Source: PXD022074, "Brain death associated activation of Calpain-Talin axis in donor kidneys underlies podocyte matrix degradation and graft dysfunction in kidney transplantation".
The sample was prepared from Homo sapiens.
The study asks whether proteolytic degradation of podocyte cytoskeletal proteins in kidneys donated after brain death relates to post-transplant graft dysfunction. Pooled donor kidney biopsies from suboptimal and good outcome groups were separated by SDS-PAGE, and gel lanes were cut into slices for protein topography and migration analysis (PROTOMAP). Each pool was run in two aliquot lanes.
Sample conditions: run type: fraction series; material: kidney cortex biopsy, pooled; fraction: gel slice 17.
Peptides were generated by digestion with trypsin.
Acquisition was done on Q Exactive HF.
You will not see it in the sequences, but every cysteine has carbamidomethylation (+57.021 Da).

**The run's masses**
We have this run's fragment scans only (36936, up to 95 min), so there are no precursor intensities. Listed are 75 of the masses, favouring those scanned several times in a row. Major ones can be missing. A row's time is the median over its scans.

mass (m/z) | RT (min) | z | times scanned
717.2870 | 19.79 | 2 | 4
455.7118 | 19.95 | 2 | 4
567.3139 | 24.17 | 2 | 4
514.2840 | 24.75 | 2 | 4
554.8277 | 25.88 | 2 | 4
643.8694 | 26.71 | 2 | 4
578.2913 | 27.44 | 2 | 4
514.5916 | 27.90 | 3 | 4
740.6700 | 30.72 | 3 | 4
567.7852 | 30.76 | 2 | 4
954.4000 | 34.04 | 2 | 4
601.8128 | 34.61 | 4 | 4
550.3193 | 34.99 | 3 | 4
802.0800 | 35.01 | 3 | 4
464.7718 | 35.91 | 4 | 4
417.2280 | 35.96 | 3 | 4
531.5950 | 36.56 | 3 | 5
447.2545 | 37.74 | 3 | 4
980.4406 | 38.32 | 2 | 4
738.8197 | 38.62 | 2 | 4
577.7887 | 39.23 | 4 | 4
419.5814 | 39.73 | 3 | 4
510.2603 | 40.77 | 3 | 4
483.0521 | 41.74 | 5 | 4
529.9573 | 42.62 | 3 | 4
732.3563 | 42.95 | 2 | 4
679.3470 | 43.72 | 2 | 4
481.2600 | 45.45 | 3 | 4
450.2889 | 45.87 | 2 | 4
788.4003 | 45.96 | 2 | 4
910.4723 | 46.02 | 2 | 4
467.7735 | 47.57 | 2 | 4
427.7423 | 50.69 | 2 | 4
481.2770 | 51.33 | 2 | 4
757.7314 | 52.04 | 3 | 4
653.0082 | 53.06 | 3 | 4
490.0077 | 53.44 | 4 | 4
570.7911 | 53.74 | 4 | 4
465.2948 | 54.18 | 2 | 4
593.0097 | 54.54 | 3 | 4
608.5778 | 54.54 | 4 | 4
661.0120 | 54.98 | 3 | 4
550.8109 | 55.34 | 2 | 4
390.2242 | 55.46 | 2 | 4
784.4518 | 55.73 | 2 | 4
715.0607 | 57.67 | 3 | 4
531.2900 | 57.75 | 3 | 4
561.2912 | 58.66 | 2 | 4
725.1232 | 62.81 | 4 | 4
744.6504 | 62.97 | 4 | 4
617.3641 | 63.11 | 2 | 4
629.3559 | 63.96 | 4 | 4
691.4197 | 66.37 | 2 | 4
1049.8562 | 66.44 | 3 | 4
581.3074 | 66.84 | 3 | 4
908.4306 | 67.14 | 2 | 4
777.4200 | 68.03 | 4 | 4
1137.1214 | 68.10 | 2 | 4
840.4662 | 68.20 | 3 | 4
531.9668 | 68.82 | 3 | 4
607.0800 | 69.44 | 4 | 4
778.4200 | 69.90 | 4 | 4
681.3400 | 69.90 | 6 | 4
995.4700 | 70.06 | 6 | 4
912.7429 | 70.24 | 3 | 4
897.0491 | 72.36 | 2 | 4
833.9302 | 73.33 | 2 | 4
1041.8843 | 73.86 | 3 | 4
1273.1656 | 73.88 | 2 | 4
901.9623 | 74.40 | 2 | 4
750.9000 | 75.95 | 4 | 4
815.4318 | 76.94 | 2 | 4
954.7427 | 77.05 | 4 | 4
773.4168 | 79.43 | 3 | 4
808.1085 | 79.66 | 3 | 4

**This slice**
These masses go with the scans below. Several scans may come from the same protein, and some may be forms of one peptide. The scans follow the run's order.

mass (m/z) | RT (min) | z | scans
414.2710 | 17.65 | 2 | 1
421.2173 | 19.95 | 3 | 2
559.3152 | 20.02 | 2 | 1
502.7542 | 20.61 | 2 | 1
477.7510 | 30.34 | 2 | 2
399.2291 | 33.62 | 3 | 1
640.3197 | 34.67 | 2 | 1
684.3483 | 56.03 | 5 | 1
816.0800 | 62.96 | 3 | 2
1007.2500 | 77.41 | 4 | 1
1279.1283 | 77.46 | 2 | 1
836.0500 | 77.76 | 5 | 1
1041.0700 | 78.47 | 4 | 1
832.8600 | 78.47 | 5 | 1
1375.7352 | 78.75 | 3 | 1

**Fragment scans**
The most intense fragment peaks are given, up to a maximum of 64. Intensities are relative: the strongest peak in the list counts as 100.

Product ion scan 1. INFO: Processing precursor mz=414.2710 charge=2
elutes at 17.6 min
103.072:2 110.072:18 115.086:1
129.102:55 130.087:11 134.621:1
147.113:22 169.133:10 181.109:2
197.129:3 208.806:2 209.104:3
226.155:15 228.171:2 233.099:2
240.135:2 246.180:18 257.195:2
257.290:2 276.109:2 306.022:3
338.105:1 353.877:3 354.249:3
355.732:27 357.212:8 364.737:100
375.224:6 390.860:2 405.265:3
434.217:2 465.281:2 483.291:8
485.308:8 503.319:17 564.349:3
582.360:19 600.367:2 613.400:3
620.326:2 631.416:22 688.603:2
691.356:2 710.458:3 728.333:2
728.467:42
Putative peptide: VPKKEVK (0.99)
Ion assignments:
mz,ion
364.737,y6++
129.102,y1-H2O
728.467,y6
355.732,y6-H2O++
631.416,y5
147.113,y1
582.360,b5
246.180,y2
503.319,y4
226.155,internal PK
130.087,y1-NH3
169.133,a2
483.291,internal PKKE
485.308,y4-H2O
357.212,y3-H2O
375.224,y3
564.349,b5-H2O
710.458,y6-H2O
197.129,b2
613.400,y5-H2O
354.249,internal PKK
405.265,parent-H2O++
228.171,y2-H2O
257.195,internal KK

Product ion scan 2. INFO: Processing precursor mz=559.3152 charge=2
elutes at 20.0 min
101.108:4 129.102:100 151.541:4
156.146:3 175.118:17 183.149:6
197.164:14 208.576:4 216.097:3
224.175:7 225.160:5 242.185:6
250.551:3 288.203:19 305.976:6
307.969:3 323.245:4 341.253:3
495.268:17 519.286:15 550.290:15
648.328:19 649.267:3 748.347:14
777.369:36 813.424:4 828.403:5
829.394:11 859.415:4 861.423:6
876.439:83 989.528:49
Putative peptide: KLVEESREK (0.99)
Ion assignments:
mz,ion
129.102,y1-H2O
876.439,y7
989.528,y8
777.369,y6
648.328,y5
495.268,y8++
519.286,y4
224.175,b2-H2O
242.185,b2
225.160,b2-NH3
101.108,a1
859.415,y7-NH3
323.245,b3-H2O
341.253,b3

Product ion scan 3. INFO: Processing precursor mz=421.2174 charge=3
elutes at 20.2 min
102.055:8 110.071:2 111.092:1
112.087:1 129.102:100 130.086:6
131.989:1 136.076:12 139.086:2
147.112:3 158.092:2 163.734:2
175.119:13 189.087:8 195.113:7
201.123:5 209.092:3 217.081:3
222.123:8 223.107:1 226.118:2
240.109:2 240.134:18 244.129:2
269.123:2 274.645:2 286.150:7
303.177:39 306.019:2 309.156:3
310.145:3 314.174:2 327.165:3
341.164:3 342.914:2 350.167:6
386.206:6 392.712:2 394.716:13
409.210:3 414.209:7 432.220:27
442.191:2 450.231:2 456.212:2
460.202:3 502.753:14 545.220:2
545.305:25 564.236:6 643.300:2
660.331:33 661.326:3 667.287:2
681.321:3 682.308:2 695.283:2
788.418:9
Putative peptide: EKSEKDLEQR (0.99)
Ion assignments:
mz,ion
303.177,y2
660.331,y5
432.220,y3
545.305,y4
240.134,b2-H2O
502.753,y8++
175.119,y1
394.716,y6++
788.418,y6
189.087,internal SE-CO
102.055,a1
286.150,y2-NH3
414.209,y3-H2O
386.206,y6-NH3++
350.167,b6-H2O++
327.165,b3-H2O
217.081,internal SE
460.202,internal SEKD
456.212,b4-H2O
158.092,y1-NH3
643.300,y5-NH3
450.231,y7-H2O++
244.129,internal KD
112.087,imm(R-NH3)

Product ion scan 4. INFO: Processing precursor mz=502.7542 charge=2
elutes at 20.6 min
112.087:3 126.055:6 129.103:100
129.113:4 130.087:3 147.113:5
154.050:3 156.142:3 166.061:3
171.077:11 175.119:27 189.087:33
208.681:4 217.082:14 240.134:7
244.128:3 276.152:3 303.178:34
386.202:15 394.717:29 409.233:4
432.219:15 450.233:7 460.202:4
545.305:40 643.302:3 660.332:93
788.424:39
Relative to scan 3, this peptide measures about 257.14 Da lighter. The peaks in common include scan 3's y1, y2, y3, y4, y5, y6 and y6++.
Putative peptide: SEKDLEQR (0.99)
Ion assignments:
mz,ion
660.332,y5
545.305,y4
788.424,y6
303.178,y2
189.087,a2
394.717,y6++
175.119,y1
386.202,y6-NH3++
432.219,y3
217.082,b2
450.233,y7-H2O++
460.202,b4
129.113,imm(R)
643.302,y5-NH3
244.128,internal KD
112.087,imm(R-NH3)

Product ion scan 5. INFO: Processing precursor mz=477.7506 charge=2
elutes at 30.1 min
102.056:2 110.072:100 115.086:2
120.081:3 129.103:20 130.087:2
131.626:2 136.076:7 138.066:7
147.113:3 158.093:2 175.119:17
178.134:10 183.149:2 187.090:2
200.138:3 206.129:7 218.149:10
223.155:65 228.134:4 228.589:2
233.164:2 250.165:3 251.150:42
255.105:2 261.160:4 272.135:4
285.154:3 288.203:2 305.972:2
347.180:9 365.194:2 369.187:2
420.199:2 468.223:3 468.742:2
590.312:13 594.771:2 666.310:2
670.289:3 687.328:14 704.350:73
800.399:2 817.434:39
Putative peptide: HLNLGMNR (0.99)
Ion assignments:
mz,ion
110.072,imm(H)
704.350,y6
223.155,a2
251.150,b2
817.434,y7
175.119,y1
687.328,y6-NH3
590.312,y5
347.180,b3-H2O
272.135,y2-NH3
228.134,internal LN
200.138,internal LN-CO
285.154,internal NLG
420.199,y3
800.399,y7-NH3
365.194,b3
158.093,y1-NH3
468.742,parent-H2O++

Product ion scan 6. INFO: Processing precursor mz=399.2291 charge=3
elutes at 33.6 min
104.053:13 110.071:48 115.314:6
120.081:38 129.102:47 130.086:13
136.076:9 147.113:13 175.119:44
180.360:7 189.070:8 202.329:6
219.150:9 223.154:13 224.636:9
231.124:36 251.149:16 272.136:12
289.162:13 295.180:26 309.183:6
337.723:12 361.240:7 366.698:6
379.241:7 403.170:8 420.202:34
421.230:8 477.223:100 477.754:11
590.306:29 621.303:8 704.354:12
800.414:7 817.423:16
Relative to scan 5, the neutral mass is about 241.18 Da heavier. Shared peaks include that scan's y1, y3, y5 and y6.
Putative peptide: LKHLNLGMNR (0.99)
Ion assignments:
mz,ion
477.223,y4
110.071,imm(H)
175.119,y1
420.202,y3
590.306,y5
251.149,internal HL
289.162,y2
104.053,imm(M)
223.154,internal HL-CO
704.354,y6
272.136,y2-NH3
477.754,y8++
189.070,internal GM
379.241,b3
800.414,y7-NH3

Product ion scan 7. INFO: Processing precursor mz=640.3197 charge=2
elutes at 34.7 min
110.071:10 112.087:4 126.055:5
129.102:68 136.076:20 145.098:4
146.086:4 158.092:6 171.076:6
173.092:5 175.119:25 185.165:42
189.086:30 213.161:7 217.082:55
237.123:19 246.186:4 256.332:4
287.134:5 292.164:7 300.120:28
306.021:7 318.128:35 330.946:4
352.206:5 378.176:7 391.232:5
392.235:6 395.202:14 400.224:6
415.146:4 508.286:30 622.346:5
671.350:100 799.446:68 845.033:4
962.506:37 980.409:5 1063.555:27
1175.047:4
Putative peptide: SETYKYLYGR (0.99)
Ion assignments:
mz,ion
671.350,y5
799.446,y6
217.082,b2
962.506,y7
318.128,b3
189.086,a2
508.286,y4
300.120,b3-H2O
1063.555,y8
175.119,y1
136.076,imm(Y)
395.202,y3
292.164,internal YK
378.176,y3-NH3
158.092,y1-NH3
400.224,y6++
112.087,imm(R-NH3)

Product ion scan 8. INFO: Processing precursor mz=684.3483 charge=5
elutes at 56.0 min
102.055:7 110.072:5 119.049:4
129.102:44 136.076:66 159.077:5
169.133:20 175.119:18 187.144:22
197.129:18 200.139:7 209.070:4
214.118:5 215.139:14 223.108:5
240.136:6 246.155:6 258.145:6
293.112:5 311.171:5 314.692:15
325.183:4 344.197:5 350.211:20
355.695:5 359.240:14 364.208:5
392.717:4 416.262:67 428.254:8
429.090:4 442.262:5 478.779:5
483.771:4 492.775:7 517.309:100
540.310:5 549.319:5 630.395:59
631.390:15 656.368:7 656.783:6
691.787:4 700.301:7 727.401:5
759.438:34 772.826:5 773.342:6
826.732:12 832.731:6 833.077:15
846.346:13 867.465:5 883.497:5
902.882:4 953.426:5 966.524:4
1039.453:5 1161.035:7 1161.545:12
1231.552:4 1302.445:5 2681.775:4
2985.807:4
Putative peptide: AKKDNVAGVTLPVFEHYHEGTDSYELTGLAR (0.99)
Ion assignments:
mz,ion
517.309,y5
416.262,y4
136.076,imm(Y)
630.395,y6
759.438,y7
187.144,internal TL-CO
169.133,internal PV-CO
197.129,internal PV
175.119,y1
359.240,y3
215.139,internal TL
1161.545,y20++ isotope
656.368,b6
200.139,b2
102.055,imm(E)
492.775,b10++
1161.035,y20++
258.145,internal GVT
240.136,internal GVT-H2O
246.155,y2
832.731,b23+++
442.262,b9++
540.310,b11-H2O++
883.497,b9
293.112,internal YE
355.695,b7-NH3++
110.072,imm(H)
159.077,internal GT
549.319,b11++
364.208,b7++
344.197,internal PVF
214.118,internal NV
727.401,b7
392.717,b8++
483.771,b10-H2O++
966.524,b10-H2O

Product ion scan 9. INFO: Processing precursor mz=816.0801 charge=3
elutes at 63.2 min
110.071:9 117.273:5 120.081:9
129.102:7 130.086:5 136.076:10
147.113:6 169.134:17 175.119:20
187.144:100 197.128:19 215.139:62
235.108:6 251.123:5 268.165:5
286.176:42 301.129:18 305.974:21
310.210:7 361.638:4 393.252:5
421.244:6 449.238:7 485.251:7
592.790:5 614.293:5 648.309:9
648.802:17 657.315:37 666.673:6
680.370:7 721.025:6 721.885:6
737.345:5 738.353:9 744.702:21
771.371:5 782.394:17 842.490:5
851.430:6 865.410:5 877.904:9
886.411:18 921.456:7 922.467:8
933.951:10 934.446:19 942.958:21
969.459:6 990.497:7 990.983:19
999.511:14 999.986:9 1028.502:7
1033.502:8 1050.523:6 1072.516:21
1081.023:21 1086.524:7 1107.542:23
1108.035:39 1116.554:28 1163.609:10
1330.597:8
Putative peptide: TLAYIITELDEREREEFYR (0.99)
Ion assignments:
mz,ion
187.144,a2
215.139,b2
286.176,b3
1108.035,y17-NH3++
657.315,y9++
1116.554,y17++
1107.542,y17-H2O++
1072.516,y16-NH3++
744.702,y17+++
1081.023,y16++
942.958,y14++
175.119,y1
197.128,b2-H2O
990.983,y15-NH3++
934.446,y14-NH3++
886.411,y13++
782.394,y18+++
648.802,y9-NH3++
933.951,y14-H2O++
136.076,imm(Y)
120.081,imm(F)
648.309,y9-H2O++
877.904,y13-NH3++
485.251,y3
449.238,b4
990.497,y15-H2O++
721.025,y16+++
421.244,a4
235.108,internal AY
592.790,y8++
771.371,y11++
268.165,b3-H2O
614.293,y4

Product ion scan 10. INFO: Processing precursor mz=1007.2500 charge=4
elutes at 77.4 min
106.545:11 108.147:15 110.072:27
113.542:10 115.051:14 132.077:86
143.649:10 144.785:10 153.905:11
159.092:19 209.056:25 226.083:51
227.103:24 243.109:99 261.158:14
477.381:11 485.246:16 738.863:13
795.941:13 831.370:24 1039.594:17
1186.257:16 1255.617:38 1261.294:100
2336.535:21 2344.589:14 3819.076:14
Putative peptide: NQPEVDMSDRGISNMLDVN[Deamidated]GLFTLSHITQLVLSHNK as its M+2 isotope (0.45); alternatively NQPEVDMSDRGISN[Deamidated]MLDVNGLFTLSHITQLVLSHNK as its M+2 isotope (0.10); alternatively NQPEVDMSDRGISNMLDVNGLFTLSHITQLVLSHNK as its M+3 isotope (0.05)
Ion assignments under the best match:
mz,ion
1261.294,y34+++
243.109,b2
226.083,b2-NH3
110.072,imm(H)
227.103,internal PE
1039.594,y9
485.246,y4
261.158,y2
795.941,y14++

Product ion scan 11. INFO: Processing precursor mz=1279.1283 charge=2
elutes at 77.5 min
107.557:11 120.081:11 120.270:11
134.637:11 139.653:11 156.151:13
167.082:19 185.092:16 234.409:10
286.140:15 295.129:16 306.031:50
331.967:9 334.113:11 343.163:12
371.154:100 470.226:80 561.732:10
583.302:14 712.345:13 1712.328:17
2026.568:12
Putative peptide: [Acetyl]-AAGEVLEPANLLAEEKDEDLLFE (0.40)
Ion assignments:
mz,ion
371.154,b4
470.226,b5
167.082,b2-H2O
185.092,b2
295.129,y2
286.140,internal GEV
583.302,b6
712.345,b7
343.163,a4
120.081,imm(F)

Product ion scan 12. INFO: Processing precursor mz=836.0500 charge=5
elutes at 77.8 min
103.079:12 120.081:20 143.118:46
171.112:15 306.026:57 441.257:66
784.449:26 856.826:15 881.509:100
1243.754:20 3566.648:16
Putative peptide: GISNM[Oxidation]LDVN[Deamidated]GLFTLSHITQLVLSHNKLTMVPPNIAELK as its M+1 isotope (0.35); alternatively GISN[Deamidated]M[Oxidation]LDVNGLFTLSHITQLVLSHNKLTMVPPNIAELK as its M+1 isotope (0.05); alternatively GISNM[Oxidation]LDVNGLFTLSHITQLVLSHN[Deamidated]KLTMVPPNIAELK as its M+1 isotope (0.05); alternatively GISNMLDVNGLFTLSHITQLVLSHNKLTM[Oxidation]VPPNIAELK as its M+2 isotope (0.05)
Ion assignments under the best match:
mz,ion
881.509,y8
441.257,y8++
143.118,a2
784.449,y7
120.081,imm(F)
171.112,b2

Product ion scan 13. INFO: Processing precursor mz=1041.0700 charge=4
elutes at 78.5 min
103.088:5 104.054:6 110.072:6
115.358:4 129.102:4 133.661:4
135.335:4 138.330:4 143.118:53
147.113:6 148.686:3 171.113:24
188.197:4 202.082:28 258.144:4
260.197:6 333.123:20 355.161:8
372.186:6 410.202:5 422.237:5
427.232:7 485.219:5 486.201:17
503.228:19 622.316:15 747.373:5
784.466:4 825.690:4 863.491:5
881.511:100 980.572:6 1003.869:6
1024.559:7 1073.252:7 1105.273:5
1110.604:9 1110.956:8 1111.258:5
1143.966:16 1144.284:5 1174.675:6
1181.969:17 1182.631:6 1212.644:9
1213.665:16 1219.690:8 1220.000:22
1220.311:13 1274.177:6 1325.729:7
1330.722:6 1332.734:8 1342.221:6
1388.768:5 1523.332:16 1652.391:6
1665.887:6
Putative peptide: GISNMLDVNGLFTLSHITQLVLSHNKLTMVPPNIAELK as its M+3 isotope (0.30); alternatively GISNMLDVN[Deamidated]GLFTLSHITQLVLSHNKLTMVPPNIAELK as its M+2 isotope (0.30); alternatively GISNMLDVNGLFTLSHITQLVLSHN[Deamidated]KLTMVPPNIAELK as its M+2 isotope (0.20); alternatively GISNMLDVNGLFTLSHITQ[Deamidated]LVLSHNKLTMVPPNIAELK as its M+2 isotope (0.05)
Ion assignments under the best match:
mz,ion
881.511,y8
143.118,a2
202.082,internal SN
171.113,b2
333.123,internal SNM
503.228,b5
486.201,b5-NH3
622.316,internal PPNIAE
1212.644,y11
355.161,b4-NH3
1325.729,y12
147.113,y1
980.572,y9
372.186,b4
110.072,imm(H)
104.054,imm(M)
260.197,y2
485.219,b5-H2O
422.237,internal PPNI
863.491,y8-H2O
784.466,y7
258.144,b3
129.102,y1-H2O

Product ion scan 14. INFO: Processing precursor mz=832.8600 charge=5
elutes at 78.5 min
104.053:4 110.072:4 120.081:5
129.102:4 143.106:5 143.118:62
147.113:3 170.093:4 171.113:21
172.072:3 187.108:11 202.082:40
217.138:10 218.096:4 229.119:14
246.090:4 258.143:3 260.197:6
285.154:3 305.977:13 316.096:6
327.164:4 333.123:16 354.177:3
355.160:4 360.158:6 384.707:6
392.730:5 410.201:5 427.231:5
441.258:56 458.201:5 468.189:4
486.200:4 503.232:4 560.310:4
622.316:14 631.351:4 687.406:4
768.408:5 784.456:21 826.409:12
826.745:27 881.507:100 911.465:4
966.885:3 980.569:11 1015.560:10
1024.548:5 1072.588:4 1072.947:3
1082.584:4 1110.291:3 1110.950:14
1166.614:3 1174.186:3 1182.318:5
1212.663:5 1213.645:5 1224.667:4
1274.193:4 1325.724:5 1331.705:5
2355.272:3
Putative peptide: GISNMLDVNGLFTLSHITQLVLSHNKLTMVPPNIAELK as its M+2 isotope (0.50); alternatively GISNMLDVN[Deamidated]GLFTLSHITQLVLSHNKLTMVPPNIAELK as its M+1 isotope (0.30); alternatively GISNMLDVNGLFTLSHITQLVLSHN[Deamidated]KLTMVPPNIAELK as its M+1 isotope (0.05)
Ion assignments under the best match:
mz,ion
881.507,y8
143.118,a2
441.258,y8++
202.082,internal SN
784.456,y7
171.113,b2
333.123,internal SNM
229.119,internal LD
622.316,internal PPNIAE
980.569,y9
1015.560,y27+++
260.197,y2
360.158,internal MLD
1212.663,y11
1325.724,y12
392.730,y7++
120.081,imm(F)
503.232,b5
355.160,b4-NH3
110.072,imm(H)
129.102,y1-H2O
246.090,internal NM
687.406,y6
104.053,imm(M)
218.096,internal NM-CO
486.200,b5-NH3
1110.291,y30+++
258.143,b3
172.072,internal NG
147.113,y1
354.177,b4-H2O
285.154,internal NGL

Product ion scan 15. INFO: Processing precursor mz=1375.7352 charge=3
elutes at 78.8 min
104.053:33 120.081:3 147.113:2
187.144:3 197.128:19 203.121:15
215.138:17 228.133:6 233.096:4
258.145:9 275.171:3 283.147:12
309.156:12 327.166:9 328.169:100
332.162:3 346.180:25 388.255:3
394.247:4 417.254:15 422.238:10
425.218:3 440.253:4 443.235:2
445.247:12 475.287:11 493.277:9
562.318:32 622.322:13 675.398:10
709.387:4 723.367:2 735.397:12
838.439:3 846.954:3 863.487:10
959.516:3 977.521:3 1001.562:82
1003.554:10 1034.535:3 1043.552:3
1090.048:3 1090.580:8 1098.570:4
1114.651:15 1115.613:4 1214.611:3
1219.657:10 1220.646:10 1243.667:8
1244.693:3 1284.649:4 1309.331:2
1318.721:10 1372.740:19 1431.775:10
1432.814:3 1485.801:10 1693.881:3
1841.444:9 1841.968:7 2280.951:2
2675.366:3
Putative peptide: LTMVPPNIAELKNLEVLNFFNNQIEELPTQISSLQK (0.90)
Ion assignments:
mz,ion
328.169,b3-H2O
1001.562,y9
104.053,imm(M)
562.318,y5
346.180,b3
1372.740,y12
197.128,b2-H2O
215.138,b2
1114.651,y10
417.254,a4
622.322,internal PPNIAE
735.397,b7-H2O
309.156,internal PPN
445.247,b4
475.287,y4
1485.801,y13
422.238,internal PPNI
675.398,y6
327.166,internal PTQ
258.145,y2-NH3
493.277,internal PPNIA
1841.968,y16
228.133,internal NI
440.253,internal LPTQ
233.096,internal TM
187.144,a2
332.162,internal TMV
275.171,y2
388.255,y3
120.081,imm(F)
147.113,y1

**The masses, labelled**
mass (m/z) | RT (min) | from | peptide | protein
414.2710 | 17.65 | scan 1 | VPKKEVK | OCIAD1
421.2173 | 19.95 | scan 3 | EKSEKDLEQR | ATP6V1D
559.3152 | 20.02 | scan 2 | KLVEESREK | RSU1
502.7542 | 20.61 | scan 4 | SEKDLEQR | ATP6V1D
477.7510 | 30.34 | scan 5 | HLNLGMNR | RSU1
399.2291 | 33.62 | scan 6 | LKHLNLGMNR | RSU1
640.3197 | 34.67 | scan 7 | SETYKYLYGR | RSU1
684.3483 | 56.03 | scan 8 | AKKDNVAGVTLPVFEHYHEGTDSYELTGLAR | ATP6V1D
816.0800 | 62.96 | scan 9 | TLAYIITELDEREREEFYR | ATP6V1D
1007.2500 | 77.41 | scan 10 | NQPEVDMSDRGISNMLDVN[Deamidated]GLFTLSHITQLVLSHNK as its M+2 isotope (only a guess) | RSU1, if the peptide is right
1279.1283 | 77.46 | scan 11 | [Acetyl]-AAGEVLEPANLLAEEKDEDLLFE (only a guess) | ATP6V1D, if the peptide is right
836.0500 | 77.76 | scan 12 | GISNM[Oxidation]LDVN[Deamidated]GLFTLSHITQLVLSHNKLTMVPPNIAELK as its M+1 isotope (only a guess) | RSU1, if the peptide is right
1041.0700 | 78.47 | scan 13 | GISNMLDVNGLFTLSHITQLVLSHNKLTMVPPNIAELK as its M+3 isotope (uncertain) | RSU1
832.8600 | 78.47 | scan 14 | GISNMLDVNGLFTLSHITQLVLSHNKLTMVPPNIAELK as its M+2 isotope (uncertain) | RSU1
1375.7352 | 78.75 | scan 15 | LTMVPPNIAELKNLEVLNFFNNQIEELPTQISSLQK | RSU1

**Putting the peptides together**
- Scans 2, 5, 6, 7, 13, 14 and 15: 6 peptides of Ras suppressor protein 1 (RSU1, Q15404). These scans cover residues 7-15, 26-97 and 239-248 of its 277 residues. Scans 10 and 12 may belong here too.
- Scans 3, 4, 8 and 9: 4 peptides of V-type proton ATPase subunit D (ATP6V1D, Q9Y5K8). These scans cover residues 96-126, 183-201 and 214-223 of its 247 residues. Scan 11 may belong here too.